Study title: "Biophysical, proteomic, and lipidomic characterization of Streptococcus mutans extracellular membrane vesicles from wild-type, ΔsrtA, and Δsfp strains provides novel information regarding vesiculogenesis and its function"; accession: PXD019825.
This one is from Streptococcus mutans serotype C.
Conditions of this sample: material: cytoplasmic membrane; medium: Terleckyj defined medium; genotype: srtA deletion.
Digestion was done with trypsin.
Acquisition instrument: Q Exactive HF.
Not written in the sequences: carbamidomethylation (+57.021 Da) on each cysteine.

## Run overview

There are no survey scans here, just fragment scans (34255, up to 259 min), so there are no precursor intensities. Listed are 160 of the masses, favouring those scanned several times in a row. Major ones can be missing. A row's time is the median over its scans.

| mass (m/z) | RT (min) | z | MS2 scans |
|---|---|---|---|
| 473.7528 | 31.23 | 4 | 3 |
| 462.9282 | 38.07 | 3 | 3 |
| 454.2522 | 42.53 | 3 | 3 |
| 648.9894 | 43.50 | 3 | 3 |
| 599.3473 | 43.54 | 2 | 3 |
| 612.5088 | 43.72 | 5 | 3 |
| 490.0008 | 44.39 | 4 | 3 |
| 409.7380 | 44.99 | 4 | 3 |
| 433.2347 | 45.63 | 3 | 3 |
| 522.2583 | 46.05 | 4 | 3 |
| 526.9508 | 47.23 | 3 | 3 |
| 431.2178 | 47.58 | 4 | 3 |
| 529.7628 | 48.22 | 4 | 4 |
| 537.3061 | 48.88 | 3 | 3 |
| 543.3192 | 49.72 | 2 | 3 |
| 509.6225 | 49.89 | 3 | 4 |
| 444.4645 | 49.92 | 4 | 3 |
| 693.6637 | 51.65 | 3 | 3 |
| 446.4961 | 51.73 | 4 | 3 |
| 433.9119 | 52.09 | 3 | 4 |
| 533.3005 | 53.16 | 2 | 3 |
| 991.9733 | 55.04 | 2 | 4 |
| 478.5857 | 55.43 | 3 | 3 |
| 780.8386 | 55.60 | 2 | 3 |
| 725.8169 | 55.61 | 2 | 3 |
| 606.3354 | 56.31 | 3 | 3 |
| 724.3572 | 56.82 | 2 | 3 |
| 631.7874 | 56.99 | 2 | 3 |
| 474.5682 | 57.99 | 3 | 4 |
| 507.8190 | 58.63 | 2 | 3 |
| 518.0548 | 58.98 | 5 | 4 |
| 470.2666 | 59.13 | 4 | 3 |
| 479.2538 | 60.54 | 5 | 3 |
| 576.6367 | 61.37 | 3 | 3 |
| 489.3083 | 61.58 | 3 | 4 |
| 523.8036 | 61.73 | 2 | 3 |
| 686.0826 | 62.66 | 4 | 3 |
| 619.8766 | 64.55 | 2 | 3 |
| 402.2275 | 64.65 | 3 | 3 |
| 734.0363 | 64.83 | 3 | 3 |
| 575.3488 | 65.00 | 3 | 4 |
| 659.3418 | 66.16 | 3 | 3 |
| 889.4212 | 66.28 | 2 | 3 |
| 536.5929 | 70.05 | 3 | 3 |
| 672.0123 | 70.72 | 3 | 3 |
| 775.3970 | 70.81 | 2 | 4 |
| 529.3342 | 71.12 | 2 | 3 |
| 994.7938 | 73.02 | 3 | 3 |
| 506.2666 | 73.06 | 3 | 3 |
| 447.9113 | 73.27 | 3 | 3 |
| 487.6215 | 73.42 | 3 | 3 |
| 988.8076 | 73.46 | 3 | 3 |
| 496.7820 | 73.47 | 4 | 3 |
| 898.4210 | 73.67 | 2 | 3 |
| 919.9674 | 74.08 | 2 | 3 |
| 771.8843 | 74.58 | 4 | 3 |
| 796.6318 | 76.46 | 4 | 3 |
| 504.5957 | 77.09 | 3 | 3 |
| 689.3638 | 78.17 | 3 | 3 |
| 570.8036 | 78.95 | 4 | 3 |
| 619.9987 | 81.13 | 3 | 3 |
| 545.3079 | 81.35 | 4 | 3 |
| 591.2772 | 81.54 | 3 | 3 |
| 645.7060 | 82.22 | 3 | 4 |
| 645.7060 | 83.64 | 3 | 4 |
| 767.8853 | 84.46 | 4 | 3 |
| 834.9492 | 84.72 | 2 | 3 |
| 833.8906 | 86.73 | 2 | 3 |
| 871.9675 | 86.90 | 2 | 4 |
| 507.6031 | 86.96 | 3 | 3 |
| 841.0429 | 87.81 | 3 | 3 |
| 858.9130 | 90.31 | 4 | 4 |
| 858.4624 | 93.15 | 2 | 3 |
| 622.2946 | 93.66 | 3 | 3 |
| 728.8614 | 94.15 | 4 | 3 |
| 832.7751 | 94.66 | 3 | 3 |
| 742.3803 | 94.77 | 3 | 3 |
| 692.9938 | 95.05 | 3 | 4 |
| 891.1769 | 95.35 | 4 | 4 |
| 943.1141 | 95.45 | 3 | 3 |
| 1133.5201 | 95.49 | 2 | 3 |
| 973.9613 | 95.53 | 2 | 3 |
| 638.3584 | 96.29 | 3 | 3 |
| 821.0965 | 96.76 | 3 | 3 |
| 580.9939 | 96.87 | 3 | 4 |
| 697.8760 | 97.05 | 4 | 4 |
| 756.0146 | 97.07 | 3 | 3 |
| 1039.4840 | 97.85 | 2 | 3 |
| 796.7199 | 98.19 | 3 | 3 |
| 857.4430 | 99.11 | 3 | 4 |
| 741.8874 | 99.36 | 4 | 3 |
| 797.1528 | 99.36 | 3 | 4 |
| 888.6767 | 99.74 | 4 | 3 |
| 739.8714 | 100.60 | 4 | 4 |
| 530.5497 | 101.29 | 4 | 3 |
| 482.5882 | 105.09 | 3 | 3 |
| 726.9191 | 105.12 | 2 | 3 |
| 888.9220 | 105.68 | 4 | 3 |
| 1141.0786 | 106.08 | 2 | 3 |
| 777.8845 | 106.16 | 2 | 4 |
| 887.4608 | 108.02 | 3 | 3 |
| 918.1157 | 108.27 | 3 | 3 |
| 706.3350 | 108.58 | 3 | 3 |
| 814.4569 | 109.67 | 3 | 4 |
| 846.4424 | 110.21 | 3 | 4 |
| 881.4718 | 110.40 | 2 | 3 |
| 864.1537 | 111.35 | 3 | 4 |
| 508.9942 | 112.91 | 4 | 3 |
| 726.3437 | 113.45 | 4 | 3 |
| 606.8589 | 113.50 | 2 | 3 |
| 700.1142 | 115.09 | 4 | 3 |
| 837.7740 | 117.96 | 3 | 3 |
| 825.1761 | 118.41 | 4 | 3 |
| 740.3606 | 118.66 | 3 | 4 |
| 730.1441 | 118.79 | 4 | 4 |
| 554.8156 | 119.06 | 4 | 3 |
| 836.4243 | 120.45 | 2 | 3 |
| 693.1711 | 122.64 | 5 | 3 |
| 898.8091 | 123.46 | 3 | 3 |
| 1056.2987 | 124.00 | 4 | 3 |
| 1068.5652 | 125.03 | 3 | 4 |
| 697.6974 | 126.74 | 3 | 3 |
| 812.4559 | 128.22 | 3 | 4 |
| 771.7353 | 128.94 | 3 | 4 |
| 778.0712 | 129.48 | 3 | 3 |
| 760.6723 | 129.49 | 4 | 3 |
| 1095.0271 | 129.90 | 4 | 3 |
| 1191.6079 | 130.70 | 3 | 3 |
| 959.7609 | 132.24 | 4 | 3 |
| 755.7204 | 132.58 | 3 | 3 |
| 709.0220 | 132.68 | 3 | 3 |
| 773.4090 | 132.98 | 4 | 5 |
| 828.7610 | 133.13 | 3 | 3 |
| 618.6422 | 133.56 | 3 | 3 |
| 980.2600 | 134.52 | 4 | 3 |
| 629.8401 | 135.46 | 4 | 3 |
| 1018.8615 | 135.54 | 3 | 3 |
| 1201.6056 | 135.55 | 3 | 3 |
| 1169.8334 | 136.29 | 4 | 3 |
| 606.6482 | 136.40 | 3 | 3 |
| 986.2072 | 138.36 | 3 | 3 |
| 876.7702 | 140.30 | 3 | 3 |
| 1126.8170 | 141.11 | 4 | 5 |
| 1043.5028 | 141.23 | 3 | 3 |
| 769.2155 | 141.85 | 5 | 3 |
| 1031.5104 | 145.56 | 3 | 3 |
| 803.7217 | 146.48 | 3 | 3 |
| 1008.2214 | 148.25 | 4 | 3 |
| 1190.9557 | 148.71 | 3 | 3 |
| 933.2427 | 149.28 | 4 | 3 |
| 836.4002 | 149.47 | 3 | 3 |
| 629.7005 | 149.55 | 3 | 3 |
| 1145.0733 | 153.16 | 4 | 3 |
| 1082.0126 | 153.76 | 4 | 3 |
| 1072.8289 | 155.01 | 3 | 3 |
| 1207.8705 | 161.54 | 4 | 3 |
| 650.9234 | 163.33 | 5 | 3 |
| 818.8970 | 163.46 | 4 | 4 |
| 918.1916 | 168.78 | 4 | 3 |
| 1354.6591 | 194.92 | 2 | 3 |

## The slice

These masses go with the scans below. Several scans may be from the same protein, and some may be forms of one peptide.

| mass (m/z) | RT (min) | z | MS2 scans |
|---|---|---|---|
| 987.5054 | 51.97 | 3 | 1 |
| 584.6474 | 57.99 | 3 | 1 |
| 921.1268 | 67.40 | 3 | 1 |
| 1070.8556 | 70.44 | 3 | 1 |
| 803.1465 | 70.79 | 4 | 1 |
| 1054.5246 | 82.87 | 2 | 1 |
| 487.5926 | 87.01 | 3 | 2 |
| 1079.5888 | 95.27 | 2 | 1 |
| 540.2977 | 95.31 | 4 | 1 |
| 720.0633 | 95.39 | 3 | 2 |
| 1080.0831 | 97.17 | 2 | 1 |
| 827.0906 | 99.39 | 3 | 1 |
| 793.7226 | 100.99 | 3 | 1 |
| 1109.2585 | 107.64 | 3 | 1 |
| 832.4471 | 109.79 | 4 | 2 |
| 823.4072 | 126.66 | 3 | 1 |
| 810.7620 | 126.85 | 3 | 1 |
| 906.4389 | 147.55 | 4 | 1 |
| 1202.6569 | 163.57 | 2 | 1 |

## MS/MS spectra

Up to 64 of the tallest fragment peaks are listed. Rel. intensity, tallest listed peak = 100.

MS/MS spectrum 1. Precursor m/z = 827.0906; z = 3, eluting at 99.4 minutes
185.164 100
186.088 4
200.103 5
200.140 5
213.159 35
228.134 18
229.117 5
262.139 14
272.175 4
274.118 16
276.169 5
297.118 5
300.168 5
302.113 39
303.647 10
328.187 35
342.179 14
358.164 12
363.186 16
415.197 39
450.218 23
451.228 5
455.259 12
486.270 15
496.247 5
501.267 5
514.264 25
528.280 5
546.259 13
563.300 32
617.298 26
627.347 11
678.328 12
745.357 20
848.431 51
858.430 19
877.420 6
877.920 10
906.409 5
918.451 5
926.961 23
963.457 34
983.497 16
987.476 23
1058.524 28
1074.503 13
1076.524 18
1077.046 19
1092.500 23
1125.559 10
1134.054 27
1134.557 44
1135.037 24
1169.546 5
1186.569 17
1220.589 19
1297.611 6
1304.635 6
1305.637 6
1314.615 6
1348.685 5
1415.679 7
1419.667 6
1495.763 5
Ranking: {"VIDWLVEEFKKEN(deam)GIDLSTDK": "99%"}
Assigned peaks: 262.139 [y2] | 363.186 [y3] | 450.218 [y4] | 563.300 [y5] | 678.328 [y6] | 848.431 [y8] | 963.457 [y9] | 1092.500 [y10] | 1220.589 [y11] | 1348.685 [y12] | 1495.763 [y13] | 877.420 [y15++] | 926.961 [y16++] | 983.497 [y17++] | 1134.054 [y19++] | 213.159 [b2] | 328.187 [b3] | 514.264 [b4] | 627.347 [b5] | 1074.503 [y10-H2O] | 918.451 [y16-NH3++] | 496.247 [b4-H2O] | 185.164 [a2] | 486.270 [a4] | 229.117 [internal ID] | 272.175 [internal WL-CO] | 274.118 [internal DW-CO] | 276.169 [internal FK] | 300.168 [internal WL] | 302.113 [internal DW] | 415.197 [internal IDW] | 501.267 [internal KKEN(deam)] | 528.280 [internal IDWL] | 877.920 [y15++ iso1] | 1134.557 [y19++ iso1]

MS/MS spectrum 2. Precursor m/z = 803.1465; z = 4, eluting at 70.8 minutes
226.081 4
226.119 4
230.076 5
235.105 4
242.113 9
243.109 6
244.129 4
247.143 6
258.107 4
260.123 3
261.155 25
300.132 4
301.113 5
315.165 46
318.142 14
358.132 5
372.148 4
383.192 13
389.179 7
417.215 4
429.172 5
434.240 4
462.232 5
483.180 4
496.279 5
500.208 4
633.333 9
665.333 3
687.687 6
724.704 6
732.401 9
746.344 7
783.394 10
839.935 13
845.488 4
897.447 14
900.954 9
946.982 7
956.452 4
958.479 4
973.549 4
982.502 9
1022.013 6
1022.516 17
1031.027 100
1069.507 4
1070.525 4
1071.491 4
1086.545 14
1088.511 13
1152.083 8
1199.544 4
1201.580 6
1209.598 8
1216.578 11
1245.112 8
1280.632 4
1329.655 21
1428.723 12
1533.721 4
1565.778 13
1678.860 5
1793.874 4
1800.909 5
Ranking: {"SQVFSTAADNQPAVDIHVLQGERPMAADNK": "99%"}
Assigned peaks: 261.155 [y2] | 746.344 [y7] | 1088.511 [y10] | 1216.578 [y11] | 1329.655 [y12] | 665.333 [y12++] | 1428.723 [y13] | 1565.778 [y14] | 783.394 [y14++] | 1678.860 [y15] | 839.935 [y15++] | 1793.874 [y16] | 897.447 [y16++] | 946.982 [y17++] | 982.502 [y18++] | 1031.027 [y19++] | 687.687 [y19+++] | 1152.083 [y21++] | 1209.598 [y22++] | 1245.112 [y23++] | 1280.632 [y24++] | 315.165 [b3] | 462.232 [b4] | 244.129 [y2-NH3] | 1071.491 [y10-NH3] | 1199.544 [y11-NH3] | 1022.013 [y19-H2O++] | 1022.516 [y19-NH3++] | 1086.545 [y20-NH3++] | 434.240 [a4] | 1070.525 [prec+++] | 226.119 [internal QP] | 230.076 [internal DN] | 235.105 [internal FS] | 242.113 [internal STA-H2O] | 243.109 [internal NQ] | 247.143 [internal VF] | 258.107 [internal AAD] | 260.123 [internal STA] | 301.113 [internal ADN] | 358.132 [internal DNQ] | 372.148 [internal AADN] | 383.192 [internal PAVD] | 429.172 [internal ADNQ] | 633.333 [internal PAVDIH]

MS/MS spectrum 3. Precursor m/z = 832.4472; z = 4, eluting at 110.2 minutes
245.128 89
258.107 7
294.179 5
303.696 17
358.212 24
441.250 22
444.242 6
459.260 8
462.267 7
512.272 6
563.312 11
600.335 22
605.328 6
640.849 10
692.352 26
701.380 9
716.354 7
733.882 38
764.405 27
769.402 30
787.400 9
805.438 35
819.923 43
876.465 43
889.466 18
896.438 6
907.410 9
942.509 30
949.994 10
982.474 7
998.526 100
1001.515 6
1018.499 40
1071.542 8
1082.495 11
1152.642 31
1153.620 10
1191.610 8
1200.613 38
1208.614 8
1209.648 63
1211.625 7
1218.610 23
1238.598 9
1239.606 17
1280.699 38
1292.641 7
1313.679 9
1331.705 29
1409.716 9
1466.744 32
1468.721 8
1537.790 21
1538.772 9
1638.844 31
Ranking: {"KDLSGVTSTQ(deam)ISLPFITAGEAGPLHLETSLSR": "98%"}
Assigned peaks: 462.267 [y4] | 563.312 [y5] | 692.352 [y6] | 805.438 [y7] | 942.509 [y8] | 1152.642 [y10] | 1209.648 [y11] | 605.328 [y11++] | 1280.699 [y12] | 640.849 [y12++] | 1409.716 [y13] | 1466.744 [y14] | 733.882 [y14++] | 1537.790 [y15] | 769.402 [y15++] | 1638.844 [y16] | 819.923 [y16++] | 876.465 [y17++] | 949.994 [y18++] | 998.526 [y19++] | 1313.679 [y25++] | 444.242 [b4] | 600.335 [b6] | 701.380 [b7] | 889.466 [b9] | 1018.499 [b10] | 1218.610 [b12] | 1331.705 [b13] | 245.128 [y2-NH3] | 358.212 [y3-NH3] | 1200.613 [b12-H2O] | 258.107 [internal AGE] | 459.260 [internal PFIT]

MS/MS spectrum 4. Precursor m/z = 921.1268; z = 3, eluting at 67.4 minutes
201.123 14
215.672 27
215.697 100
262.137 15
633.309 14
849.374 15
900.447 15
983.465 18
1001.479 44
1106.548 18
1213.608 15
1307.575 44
Ranking: {"DLGTQKEQTIVIQSNSGLTDEEIDK": "90%"}
Assigned peaks: 262.137 [y2] | 633.309 [y5] | 849.374 [y7] | 1307.575 [y12] | 900.447 [b8] | 1001.479 [b9] | 1213.608 [b11] | 983.465 [b9-H2O] | 201.123 [a2]

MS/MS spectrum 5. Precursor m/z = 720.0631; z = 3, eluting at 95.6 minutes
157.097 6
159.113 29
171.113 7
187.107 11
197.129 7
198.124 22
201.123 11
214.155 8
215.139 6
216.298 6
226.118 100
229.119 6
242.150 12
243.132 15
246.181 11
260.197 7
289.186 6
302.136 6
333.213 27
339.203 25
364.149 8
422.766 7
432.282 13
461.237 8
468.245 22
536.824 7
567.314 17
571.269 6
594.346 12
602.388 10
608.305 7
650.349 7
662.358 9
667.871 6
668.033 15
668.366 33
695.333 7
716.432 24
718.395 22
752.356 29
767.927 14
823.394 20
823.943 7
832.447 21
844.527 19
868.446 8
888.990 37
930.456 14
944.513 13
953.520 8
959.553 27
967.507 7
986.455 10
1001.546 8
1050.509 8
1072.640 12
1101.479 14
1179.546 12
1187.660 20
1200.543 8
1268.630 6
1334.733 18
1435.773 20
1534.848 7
Ranking: {"GVPQIEVTFDIDKNGIVSVK": "99%"}
Assigned peaks: 246.181 [y2] | 333.213 [y3] | 432.282 [y4] | 602.388 [y6] | 716.432 [y7] | 844.527 [y8] | 422.766 [y8++] | 959.553 [y9] | 1072.640 [y10] | 536.824 [y10++] | 1187.660 [y11] | 1334.733 [y12] | 667.871 [y12++] | 1435.773 [y13] | 718.395 [y13++] | 1534.848 [y14] | 767.927 [y14++] | 832.447 [y15++] | 888.990 [y16++] | 1001.546 [y18++] | 668.033 [y18+++] | 157.097 [b2] | 823.943 [y15-NH3++] | 944.513 [y17-NH3++] | 953.520 [b9-H2O] | 171.113 [internal GI] | 197.129 [internal VP] | 198.124 [internal PQ-CO] | 201.123 [internal VT] | 214.155 [internal QI-CO] | 215.139 [internal IE-CO] | 226.118 [internal PQ] | 229.119 [internal EV] | 242.150 [internal QI] | 243.132 [internal IE] | 339.203 [internal PQI] | 364.149 [internal TFD] | 468.245 [internal PQIE] | 567.314 [internal PQIEV] | 668.366 [internal PQIEVT]
Looks chimeric with: SVDSSIQIQVDYAGSFGDAAK (3+, m/z 720.01): 187.107 [b2] | 289.186 [y3] | 302.136 [b3] | 461.237 [y5] | 608.305 [y6] | 695.333 [y7] | 752.356 [y8] | 823.394 [y9] | 986.455 [y10] | 1101.479 [y11]

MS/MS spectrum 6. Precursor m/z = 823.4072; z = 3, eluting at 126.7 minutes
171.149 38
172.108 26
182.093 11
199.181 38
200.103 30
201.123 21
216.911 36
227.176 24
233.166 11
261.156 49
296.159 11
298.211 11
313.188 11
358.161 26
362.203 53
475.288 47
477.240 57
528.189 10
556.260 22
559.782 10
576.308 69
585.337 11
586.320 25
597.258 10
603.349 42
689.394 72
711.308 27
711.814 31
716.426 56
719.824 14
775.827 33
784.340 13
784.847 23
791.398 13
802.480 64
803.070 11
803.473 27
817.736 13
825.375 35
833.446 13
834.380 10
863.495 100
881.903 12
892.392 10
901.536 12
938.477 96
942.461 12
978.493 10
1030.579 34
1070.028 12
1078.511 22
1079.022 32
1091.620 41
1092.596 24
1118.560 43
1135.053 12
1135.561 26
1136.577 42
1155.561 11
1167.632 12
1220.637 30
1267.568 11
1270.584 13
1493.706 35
Ranking: {"QALSDAGLSLSEIDEVILVGGSTR and a calcium ion in place of two protons (+37.947 Da), position not fixed by the fragments": "40%"}
Assigned peaks: 477.240 [y5] | 576.308 [y6] | 689.394 [y7] | 802.480 [y8] | 901.536 [y9] | 1030.579 [y10] | 1078.511 [y21++] | 1135.053 [y22++] | 200.103 [b2] | 313.188 [b3] | 1070.028 [y21-NH3++] | 182.093 [b2-H2O] | 296.159 [b3-NH3] | 938.477 [b10-H2O] | 172.108 [a2] | 817.736 [prec-NH3+++] | 358.161 [internal IDE] | 1079.022 [y21++ iso1] | 1135.561 [y22++ iso1]

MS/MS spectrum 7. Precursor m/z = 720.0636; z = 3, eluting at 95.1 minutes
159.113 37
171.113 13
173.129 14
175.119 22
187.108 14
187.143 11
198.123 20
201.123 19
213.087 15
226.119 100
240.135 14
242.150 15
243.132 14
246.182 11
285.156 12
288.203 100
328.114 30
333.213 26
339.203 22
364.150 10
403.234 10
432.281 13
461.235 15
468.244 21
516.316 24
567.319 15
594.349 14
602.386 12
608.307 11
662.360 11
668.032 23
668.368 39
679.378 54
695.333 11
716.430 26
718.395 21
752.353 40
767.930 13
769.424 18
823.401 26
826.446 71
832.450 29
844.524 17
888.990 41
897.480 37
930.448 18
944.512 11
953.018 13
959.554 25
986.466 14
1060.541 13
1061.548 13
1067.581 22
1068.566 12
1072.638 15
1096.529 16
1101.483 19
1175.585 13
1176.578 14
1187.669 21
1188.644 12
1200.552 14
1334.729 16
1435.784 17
Same precursor as scan 5. Shared peaks include scan 5's y11, y12, y13, y13++, y14++, y15++, y16++ and y18+++.
Ranking: {"GVPQIEVTFDIDKNGIVSVK": "99%"}
Assigned peaks: 246.182 [y2] | 333.213 [y3] | 432.281 [y4] | 602.386 [y6] | 716.430 [y7] | 844.524 [y8] | 959.554 [y9] | 1072.638 [y10] | 1187.669 [y11] | 1334.729 [y12] | 1435.784 [y13] | 718.395 [y13++] | 767.930 [y14++] | 832.450 [y15++] | 888.990 [y16++] | 953.018 [y17++] | 668.032 [y18+++] | 944.512 [y17-NH3++] | 285.156 [internal NGI] | 339.203 [internal PQI] | 364.150 [internal TFD] | 468.244 [internal PQIE] | 668.368 [y18+++ iso1]
Looks chimeric with: IKENGLNPDDYAFYLDLR (3+, m/z 719.36): 175.119 [y1] | 288.203 [y2] | 403.234 [y3] | 516.316 [y4] | 679.378 [y5] | 769.424 [b7] | 826.446 [y6] | 897.480 [y7] | 1060.541 [y8] | 1096.529 [b10]

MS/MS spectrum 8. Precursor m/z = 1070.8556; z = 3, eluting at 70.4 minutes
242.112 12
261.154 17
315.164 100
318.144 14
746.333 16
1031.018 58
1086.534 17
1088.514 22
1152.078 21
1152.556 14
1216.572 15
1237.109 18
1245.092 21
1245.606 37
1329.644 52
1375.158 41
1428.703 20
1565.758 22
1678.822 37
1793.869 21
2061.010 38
Ranking: {"SQVFSTAADNQ(deam)PAVDIHVLQGERPMAADNK": "45%", "SQVFSTAADN(deam)QPAVDIHVLQGERPMAADNK": "35%", "SQVFSTAADNQPAVDIHVLQGERPMAADNK selected as M+1": "5%"}
Assigned peaks under the best match: 261.154 [y2] | 746.333 [y7] | 1088.514 [y10] | 1216.572 [y11] | 1329.644 [y12] | 1428.703 [y13] | 1565.758 [y14] | 1678.822 [y15] | 1793.869 [y16] | 2061.010 [y19] | 1031.018 [y19++] | 1152.556 [y21++] | 1245.606 [y23++] | 1375.158 [y26++] | 315.164 [b3] | 1086.534 [y20-H2O++] | 1237.109 [y23-NH3++]

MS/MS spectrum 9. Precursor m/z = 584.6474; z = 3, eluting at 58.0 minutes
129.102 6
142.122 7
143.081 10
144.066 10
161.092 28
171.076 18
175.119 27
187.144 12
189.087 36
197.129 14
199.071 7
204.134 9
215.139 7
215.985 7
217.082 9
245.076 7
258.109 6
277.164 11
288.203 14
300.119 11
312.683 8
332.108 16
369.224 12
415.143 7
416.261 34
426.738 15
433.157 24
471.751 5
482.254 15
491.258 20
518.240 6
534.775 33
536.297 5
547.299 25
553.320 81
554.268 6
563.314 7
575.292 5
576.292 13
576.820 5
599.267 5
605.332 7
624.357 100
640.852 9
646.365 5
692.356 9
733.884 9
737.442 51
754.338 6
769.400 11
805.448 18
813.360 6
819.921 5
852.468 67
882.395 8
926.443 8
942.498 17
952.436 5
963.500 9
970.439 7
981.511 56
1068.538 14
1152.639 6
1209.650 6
Compared with scan 3, the neutral mass is about 1574.84 Da lighter. Recurring here: that scan's y8, y10, y11, y11++, y12++, y14++, y15++ and y16++.
Ranking: {"ITAGEAGPLHLETSLSR": "99%"}
Assigned peaks: 175.119 [y1] | 563.314 [y5] | 692.356 [y6] | 805.448 [y7] | 942.498 [y8] | 471.751 [y8++] | 1152.639 [y10] | 576.820 [y10++] | 1209.650 [y11] | 605.332 [y11++] | 640.852 [y12++] | 733.884 [y14++] | 769.400 [y15++] | 819.921 [y16++] | 215.139 [b2] | 197.129 [b2-H2O] | 187.144 [a2]

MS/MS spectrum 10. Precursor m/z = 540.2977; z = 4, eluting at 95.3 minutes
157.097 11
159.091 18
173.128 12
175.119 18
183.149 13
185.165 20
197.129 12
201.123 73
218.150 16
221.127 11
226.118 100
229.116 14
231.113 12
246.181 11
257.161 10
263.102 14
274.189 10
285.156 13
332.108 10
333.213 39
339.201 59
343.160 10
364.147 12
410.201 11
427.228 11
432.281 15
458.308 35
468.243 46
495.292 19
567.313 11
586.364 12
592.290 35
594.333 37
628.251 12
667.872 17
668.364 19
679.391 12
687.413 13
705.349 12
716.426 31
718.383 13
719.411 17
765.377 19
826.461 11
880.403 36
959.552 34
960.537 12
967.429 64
Same neutral mass as scan 5, in a different charge state and at about the same time. Recurring here: that scan's b2, y2, y3, y4, y7, y9 and y12++.
Ranking: {"GVPQIEVTFDIDKNGIVSVK": "99%"}
Assigned peaks: 246.181 [y2] | 333.213 [y3] | 432.281 [y4] | 716.426 [y7] | 959.552 [y9] | 594.333 [y11++] | 667.872 [y12++] | 157.097 [b2] | 495.292 [b5] | 285.156 [internal NGI] | 339.201 [internal PQI] | 364.147 [internal TFD] | 468.243 [internal PQIE] | 567.313 [internal PQIEV] | 668.364 [internal PQIEVT]

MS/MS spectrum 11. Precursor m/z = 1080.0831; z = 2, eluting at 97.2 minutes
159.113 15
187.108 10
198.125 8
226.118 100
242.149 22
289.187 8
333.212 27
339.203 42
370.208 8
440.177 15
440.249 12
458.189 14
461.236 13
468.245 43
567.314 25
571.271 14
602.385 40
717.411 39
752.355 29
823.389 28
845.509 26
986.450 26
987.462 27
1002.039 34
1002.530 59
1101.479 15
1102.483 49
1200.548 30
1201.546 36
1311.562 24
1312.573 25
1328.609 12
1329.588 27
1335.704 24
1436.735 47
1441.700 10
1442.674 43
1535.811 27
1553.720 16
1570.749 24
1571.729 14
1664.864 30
Compared with scan 7, this peptide measures about 0.98 Da heavier. The peaks in common include scan 7's y3 and y6. Moved by the same mass: scan 7's y7 to 717.411, y8 to 845.509, y12 to 1335.704, y13 to 1436.735.
Ranking: {"GVPQIEVTFDIDKN(deam)GIVSVK": "90%"}
Assigned peaks: 333.212 [y3] | 602.385 [y6] | 717.411 [y7] | 845.509 [y8] | 1335.704 [y12] | 1436.735 [y13] | 1535.811 [y14] | 1664.864 [y15] | 1002.039 [y18++] | 339.203 [internal PQI] | 468.245 [internal PQIE] | 567.314 [internal PQIEV]

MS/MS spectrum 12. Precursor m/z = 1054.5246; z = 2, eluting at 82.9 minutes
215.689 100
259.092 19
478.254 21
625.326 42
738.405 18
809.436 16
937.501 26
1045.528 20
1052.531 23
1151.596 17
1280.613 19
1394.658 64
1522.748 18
Ranking: {"EEVDLKNEVDQAIFTTEK": "99%"}
Assigned peaks: 478.254 [y4] | 625.326 [y5] | 738.405 [y6] | 809.436 [y7] | 937.501 [y8] | 1052.531 [y9] | 1151.596 [y10] | 1280.613 [y11] | 1394.658 [y12] | 1522.748 [y13] | 259.092 [b2] | 1045.528 [prec-H2O++]

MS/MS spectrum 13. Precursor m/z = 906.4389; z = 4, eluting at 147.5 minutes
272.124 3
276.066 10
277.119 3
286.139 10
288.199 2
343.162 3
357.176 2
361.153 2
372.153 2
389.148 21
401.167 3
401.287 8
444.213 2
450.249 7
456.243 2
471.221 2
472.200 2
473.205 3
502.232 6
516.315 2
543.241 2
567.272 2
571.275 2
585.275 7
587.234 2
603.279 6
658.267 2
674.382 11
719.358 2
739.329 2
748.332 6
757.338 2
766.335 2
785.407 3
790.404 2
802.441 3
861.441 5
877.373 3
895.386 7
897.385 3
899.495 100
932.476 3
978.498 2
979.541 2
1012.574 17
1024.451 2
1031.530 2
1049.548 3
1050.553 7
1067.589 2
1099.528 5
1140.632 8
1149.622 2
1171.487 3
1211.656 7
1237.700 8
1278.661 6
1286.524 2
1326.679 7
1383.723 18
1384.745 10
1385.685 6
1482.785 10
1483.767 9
Ranking: {"CDLLTYEFENVDADGLDAVVGDAQLPQGTDLLR": "99%"}
Assigned peaks: 288.199 [y2] | 401.287 [y3] | 516.315 [y4] | 674.382 [y6] | 802.441 [y7] | 899.495 [y8] | 450.249 [y8++] | 1012.574 [y9] | 1140.632 [y10] | 1211.656 [y11] | 1326.679 [y12] | 1383.723 [y13] | 1482.785 [y14] | 276.066 [b2] | 389.148 [b3] | 502.232 [b4] | 603.279 [b5] | 766.335 [b6] | 895.386 [b7] | 1171.487 [b9] | 785.407 [y7-NH3] | 932.476 [y18-NH3++] | 585.275 [b5-H2O] | 748.332 [b6-H2O] | 877.373 [b7-H2O] | 1024.451 [b8-H2O] | 361.153 [a3] | 272.124 [internal VGD] | 277.119 [internal EF] | 286.139 [internal VDA] | 343.162 [internal ENV] | 357.176 [internal ADGL] | 372.153 [internal GDAQ] | 401.167 [internal VDAD]

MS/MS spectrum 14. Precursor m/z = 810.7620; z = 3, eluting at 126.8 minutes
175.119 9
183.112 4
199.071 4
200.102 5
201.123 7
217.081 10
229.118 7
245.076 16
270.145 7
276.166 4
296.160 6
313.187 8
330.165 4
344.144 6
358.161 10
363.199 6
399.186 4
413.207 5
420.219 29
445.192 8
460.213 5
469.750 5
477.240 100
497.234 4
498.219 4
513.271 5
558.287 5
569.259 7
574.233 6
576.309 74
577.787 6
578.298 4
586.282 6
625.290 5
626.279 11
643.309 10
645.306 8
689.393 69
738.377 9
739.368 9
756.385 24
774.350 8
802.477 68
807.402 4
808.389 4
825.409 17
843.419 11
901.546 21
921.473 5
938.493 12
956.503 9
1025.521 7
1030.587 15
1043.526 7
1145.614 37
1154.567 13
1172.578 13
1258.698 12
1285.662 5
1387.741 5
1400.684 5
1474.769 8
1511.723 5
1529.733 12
Ranking: {"QALSDAGLSLSEIDEVILVGGSTR": "99%"}
Assigned peaks: 175.119 [y1] | 276.166 [y2] | 363.199 [y3] | 420.219 [y4] | 477.240 [y5] | 576.309 [y6] | 689.393 [y7] | 802.477 [y8] | 901.546 [y9] | 1030.587 [y10] | 1145.614 [y11] | 1258.698 [y12] | 1387.741 [y13] | 1474.769 [y14] | 200.102 [b2] | 313.187 [b3] | 586.282 [b6] | 643.309 [b7] | 756.385 [b8] | 843.419 [b9] | 956.503 [b10] | 1043.526 [b11] | 1172.578 [b12] | 1285.662 [b13] | 1400.684 [b14] | 1529.733 [b15] | 460.213 [y5-NH3] | 296.160 [b3-NH3] | 497.234 [b5-H2O] | 498.219 [b5-NH3] | 569.259 [b6-NH3] | 625.290 [b7-H2O] | 626.279 [b7-NH3] | 738.377 [b8-H2O] | 739.368 [b8-NH3] | 825.409 [b9-H2O] | 938.493 [b10-H2O] | 1025.521 [b11-H2O] | 1154.567 [b12-H2O] | 1511.723 [b15-H2O] | 558.287 [a6] | 183.112 [internal LS-H2O] | 199.071 [internal SE-H2O] | 201.123 [internal LS] | 217.081 [internal SE] | 229.118 [internal ID] | 245.076 [internal DE] | 330.165 [internal LSE] | 344.144 [internal DEV] | 358.161 [internal EID] | 445.192 [internal SEID]

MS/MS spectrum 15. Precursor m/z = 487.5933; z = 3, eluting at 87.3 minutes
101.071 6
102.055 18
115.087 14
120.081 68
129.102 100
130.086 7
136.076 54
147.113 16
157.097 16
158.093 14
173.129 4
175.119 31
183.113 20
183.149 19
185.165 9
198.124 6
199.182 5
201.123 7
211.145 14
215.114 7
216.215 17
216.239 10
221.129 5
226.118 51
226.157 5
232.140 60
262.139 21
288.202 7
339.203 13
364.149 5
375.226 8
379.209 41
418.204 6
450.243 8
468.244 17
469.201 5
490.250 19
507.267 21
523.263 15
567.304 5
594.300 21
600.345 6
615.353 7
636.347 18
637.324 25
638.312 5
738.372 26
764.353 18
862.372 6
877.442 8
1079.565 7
Compared with scan 5, the neutral mass is about 697.41 Da lighter. Shared peaks include that scan's b2. Shifted by that mass: scan 5's y8 to 147.113 (y1 here), y9 to 262.139 (y2 here), y10 to 375.226 (y3 here), y11 to 490.250 (y4 here), y12 to 637.324 (y5 here).
Ranking: {"GVPQIEVTFDIDK": "99%"}
Assigned peaks: 147.113 [y1] | 262.139 [y2] | 375.226 [y3] | 490.250 [y4] | 637.324 [y5] | 738.372 [y6] | 1079.565 [y9] | 157.097 [b2] | 130.086 [y1-NH3] | 129.102 [a2] | 226.157 [a3] | 339.203 [internal PQI] | 364.149 [internal TFD] | 468.244 [internal PQIE] | 101.071 [imm Q] | 102.055 [imm E] | 120.081 [imm F]

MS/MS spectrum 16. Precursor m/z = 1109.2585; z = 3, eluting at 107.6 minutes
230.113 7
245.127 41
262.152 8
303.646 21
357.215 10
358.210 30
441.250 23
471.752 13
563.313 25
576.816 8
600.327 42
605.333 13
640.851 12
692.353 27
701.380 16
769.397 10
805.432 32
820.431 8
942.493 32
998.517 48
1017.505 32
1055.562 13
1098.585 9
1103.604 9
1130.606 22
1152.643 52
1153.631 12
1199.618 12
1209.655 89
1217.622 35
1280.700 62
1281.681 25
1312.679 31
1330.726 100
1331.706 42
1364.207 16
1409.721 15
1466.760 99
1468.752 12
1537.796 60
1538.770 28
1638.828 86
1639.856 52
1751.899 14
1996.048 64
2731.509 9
Relative to scan 3, the neutral mass is about 1.01 Da lighter. Shared peaks include scan 3's y12, y12++, y13, y14, y15, y15++, y16 and y19++. Shifted by that mass: that scan's b10 to 1017.505, b12 to 1217.622, b13 to 1330.726.
Ranking: {"KDLSGVTSTQISLPFITAGEAGPLHLETSLSR": "99%"}
Assigned peaks: 262.152 [y2] | 563.313 [y5] | 692.353 [y6] | 805.432 [y7] | 942.493 [y8] | 471.752 [y8++] | 1152.643 [y10] | 576.816 [y10++] | 1209.655 [y11] | 605.333 [y11++] | 1280.700 [y12] | 640.851 [y12++] | 1409.721 [y13] | 1466.760 [y14] | 1537.796 [y15] | 769.397 [y15++] | 1638.828 [y16] | 1751.899 [y17] | 1996.048 [y19] | 998.517 [y19++] | 1098.585 [y21++] | 357.215 [b3] | 600.327 [b6] | 701.380 [b7] | 1017.505 [b10] | 1130.606 [b11] | 1217.622 [b12] | 1330.726 [b13] | 245.127 [y2-NH3] | 358.210 [y3-NH3] | 1199.618 [b12-H2O] | 1103.604 [prec-NH3+++] | 230.113 [internal TQ]

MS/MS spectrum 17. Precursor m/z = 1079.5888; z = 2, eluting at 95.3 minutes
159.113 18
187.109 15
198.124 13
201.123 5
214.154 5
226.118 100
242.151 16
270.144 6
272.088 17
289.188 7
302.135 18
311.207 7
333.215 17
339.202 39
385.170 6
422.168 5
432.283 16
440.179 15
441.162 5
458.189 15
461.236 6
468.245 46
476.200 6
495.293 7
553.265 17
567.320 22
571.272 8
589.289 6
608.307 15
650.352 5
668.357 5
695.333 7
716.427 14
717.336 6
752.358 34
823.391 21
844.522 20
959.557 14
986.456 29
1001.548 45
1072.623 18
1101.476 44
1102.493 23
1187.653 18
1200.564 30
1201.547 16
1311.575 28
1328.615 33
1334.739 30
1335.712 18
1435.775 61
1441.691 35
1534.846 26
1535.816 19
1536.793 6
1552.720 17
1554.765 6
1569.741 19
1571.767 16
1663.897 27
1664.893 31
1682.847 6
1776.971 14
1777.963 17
The same neutral mass as scan 10, at another charge and at about the same time. The peaks in common include scan 10's b5, y3, y4, y7 and y9.
Ranking: {"GVPQIEVTFDIDKNGIVSVK": "99%"}
Assigned peaks: 333.215 [y3] | 432.283 [y4] | 716.427 [y7] | 844.522 [y8] | 959.557 [y9] | 1072.623 [y10] | 1187.653 [y11] | 1334.739 [y12] | 1435.775 [y13] | 1534.846 [y14] | 1663.897 [y15] | 1776.971 [y16] | 1001.548 [y18++] | 495.293 [b5] | 339.202 [internal PQI] | 468.245 [internal PQIE] | 668.357 [internal PQIEVT] | 1664.893 [y15 iso1] | 1777.963 [y16 iso1]
Looks chimeric with: SVDSSIQIQVDYAGSFGDAAK (2+, m/z 1079.52): 187.109 [b2] | 289.188 [y3] | 302.135 [b3] | 461.236 [y5] | 476.200 [b5] | 608.307 [y6] | 695.333 [y7] | 752.358 [y8] | 823.391 [y9] | 986.456 [y10] | 1328.615 [y13] | 1441.691 [y14] | 1682.847 [y16]

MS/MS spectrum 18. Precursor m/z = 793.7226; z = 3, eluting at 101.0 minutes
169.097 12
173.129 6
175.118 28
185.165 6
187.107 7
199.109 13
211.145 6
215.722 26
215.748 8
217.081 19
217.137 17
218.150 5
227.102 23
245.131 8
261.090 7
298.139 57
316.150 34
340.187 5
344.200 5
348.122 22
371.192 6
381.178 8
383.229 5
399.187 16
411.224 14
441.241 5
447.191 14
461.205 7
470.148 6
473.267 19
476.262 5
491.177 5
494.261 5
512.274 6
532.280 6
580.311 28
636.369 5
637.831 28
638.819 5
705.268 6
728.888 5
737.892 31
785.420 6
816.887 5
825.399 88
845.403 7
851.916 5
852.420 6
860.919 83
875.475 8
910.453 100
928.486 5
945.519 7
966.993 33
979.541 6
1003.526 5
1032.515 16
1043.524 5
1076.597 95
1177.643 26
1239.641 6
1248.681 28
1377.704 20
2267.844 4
Ranking: {"VSEMIVAPYDDVDALREMAVR": "90%"}
Assigned peaks: 175.118 [y1] | 476.262 [y4] | 945.519 [y8] | 473.267 [y8++] | 580.311 [y10++] | 637.831 [y11++] | 825.399 [y14++] | 860.919 [y15++] | 910.453 [y16++] | 966.993 [y17++] | 1032.515 [y18++] | 187.107 [b2] | 316.150 [b3] | 447.191 [b4] | 1043.524 [y9-NH3] | 816.887 [y14-NH3++] | 851.916 [y15-H2O++] | 169.097 [b2-H2O] | 298.139 [b3-H2O] | 217.081 [internal SE] | 217.137 [internal MI-CO] | 245.131 [internal MI] | 261.090 [internal EM] | 344.200 [internal MIV] | 348.122 [internal SEM] | 461.205 [internal SEMI] | 491.177 [internal PYDD] | 705.268 [internal PYDDVD] | 852.420 [y15-H2O++ iso1]
Looks chimeric with: IPEATPTELFASLAK (2+, m/z 794.44): 211.145 [b2] | 218.150 [y2] | 340.187 [b3] | 411.224 [b4] | 512.274 [b5] | 636.369 [y6] | 979.541 [y9] | 1076.597 [y10] | 1177.643 [y11] | 1248.681 [y12]

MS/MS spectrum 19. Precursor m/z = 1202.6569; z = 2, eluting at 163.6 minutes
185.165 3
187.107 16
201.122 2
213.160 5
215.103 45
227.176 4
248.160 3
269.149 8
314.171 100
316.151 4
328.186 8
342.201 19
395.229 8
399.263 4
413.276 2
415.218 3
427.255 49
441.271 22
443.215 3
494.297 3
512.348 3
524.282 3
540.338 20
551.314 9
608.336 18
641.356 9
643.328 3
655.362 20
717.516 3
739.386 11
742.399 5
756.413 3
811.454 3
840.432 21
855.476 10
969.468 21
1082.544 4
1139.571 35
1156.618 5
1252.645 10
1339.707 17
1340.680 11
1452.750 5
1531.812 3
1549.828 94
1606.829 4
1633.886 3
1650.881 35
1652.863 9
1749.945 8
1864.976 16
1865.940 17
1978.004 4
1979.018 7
Ranking: {"DVVLLDVTPLSLGIETMGGVFTK": "99%"}
Assigned peaks: 248.160 [y2] | 395.229 [y3] | 494.297 [y4] | 551.314 [y5] | 608.336 [y6] | 739.386 [y7] | 840.432 [y8] | 969.468 [y9] | 1082.544 [y10] | 1139.571 [y11] | 1252.645 [y12] | 1339.707 [y13] | 1452.750 [y14] | 1549.828 [y15] | 1650.881 [y16] | 1749.945 [y17] | 1864.976 [y18] | 215.103 [b2] | 314.171 [b3] | 427.255 [b4] | 540.338 [b5] | 655.362 [b6] | 855.476 [b8] | 1531.812 [y15-H2O] | 187.107 [a2] | 399.263 [a4] | 185.165 [internal VL-CO] | 201.122 [internal VT] | 213.160 [internal VL] | 227.176 [internal LL] | 316.151 [internal DVT] | 328.186 [internal LDV] | 342.201 [internal LLD] | 441.271 [internal VLLD]

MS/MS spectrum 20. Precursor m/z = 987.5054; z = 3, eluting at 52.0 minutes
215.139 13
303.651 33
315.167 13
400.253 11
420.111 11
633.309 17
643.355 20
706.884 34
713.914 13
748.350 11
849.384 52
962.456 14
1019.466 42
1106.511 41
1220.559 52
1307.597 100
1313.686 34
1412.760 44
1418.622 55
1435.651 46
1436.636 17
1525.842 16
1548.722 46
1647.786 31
Relative to scan 4, the neutral mass is about 199.14 Da heavier. Recurring here: scan 4's y5, y7 and y12. Moved by the same mass: that scan's b11 to 1412.760 (b13 here).
Ranking: {"AKDLGTQKEQTIVIQSNSGLTDEEIDK": "90%"}
Assigned peaks: 633.309 [y5] | 748.350 [y6] | 849.384 [y7] | 962.456 [y8] | 1019.466 [y9] | 1106.511 [y10] | 1220.559 [y11] | 1307.597 [y12] | 1435.651 [y13] | 1548.722 [y14] | 1647.786 [y15] | 315.167 [b3] | 1313.686 [b12] | 1412.760 [b13] | 706.884 [b13++] | 1525.842 [b14] | 1418.622 [y13-NH3] | 215.139 [internal TI]

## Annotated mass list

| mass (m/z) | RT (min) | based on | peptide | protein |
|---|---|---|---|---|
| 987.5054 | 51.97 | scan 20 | AKDLGTQKEQTIVIQSNSGLTDEEIDK | dnaK |
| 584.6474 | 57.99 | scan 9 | ITAGEAGPLHLETSLSR | dnaK |
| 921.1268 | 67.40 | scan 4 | DLGTQKEQTIVIQSNSGLTDEEIDK | dnaK |
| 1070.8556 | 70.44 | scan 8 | SQVFSTAADNQ(deam)PAVDIHVLQGERPMAADNK (modification uncertain) | dnaK |
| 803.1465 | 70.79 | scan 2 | SQVFSTAADNQPAVDIHVLQGERPMAADNK | dnaK |
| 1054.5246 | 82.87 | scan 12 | EEVDLKNEVDQAIFTTEK | dnaK |
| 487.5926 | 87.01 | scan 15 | GVPQIEVTFDIDK | dnaK |
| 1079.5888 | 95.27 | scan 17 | GVPQIEVTFDIDKNGIVSVK | dnaK |
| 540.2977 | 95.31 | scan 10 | GVPQIEVTFDIDKNGIVSVK | dnaK |
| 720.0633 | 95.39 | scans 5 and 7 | GVPQIEVTFDIDKNGIVSVK | dnaK |
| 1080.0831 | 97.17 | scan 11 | GVPQIEVTFDIDKN(deam)GIVSVK | dnaK |
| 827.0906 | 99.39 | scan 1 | VIDWLVEEFKKEN(deam)GIDLSTDK | dnaK |
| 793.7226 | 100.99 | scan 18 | VSEMIVAPYDDVDALREMAVR | purK |
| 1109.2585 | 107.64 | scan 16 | KDLSGVTSTQISLPFITAGEAGPLHLETSLSR | dnaK |
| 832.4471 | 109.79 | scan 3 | KDLSGVTSTQ(deam)ISLPFITAGEAGPLHLETSLSR | dnaK |
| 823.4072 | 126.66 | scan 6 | QALSDAGLSLSEIDEVILVGGSTR and a calcium ion in place of two protons (+37.947 Da), position not fixed by the fragments (only a guess) | dnaK, if the peptide is right |
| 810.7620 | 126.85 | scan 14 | QALSDAGLSLSEIDEVILVGGSTR | dnaK |
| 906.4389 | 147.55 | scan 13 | CDLLTYEFENVDADGLDAVVGDAQLPQGTDLLR | purK |
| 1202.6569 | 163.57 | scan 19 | DVVLLDVTPLSLGIETMGGVFTK | dnaK |

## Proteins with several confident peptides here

- Scans 1, 2, 3, 4, 5, 7, 8, 9, 10, 11, 12, 14, 15, 16, 17, 19 and 20: 11 peptides of Chaperone protein DnaK (dnaK, O06942). These scans cover residues 206-226, 241-272, 292-315, 358-380, 393-422, 438-484 and 501-518 of its 612 residues. Scan 6 may belong here too.
- Scans 13 and 18: 2 peptides of N5-carboxyaminoimidazole ribonucleotide synthase (purK, Q8DWJ4). These scans cover residues 44-97 of its 363 residues.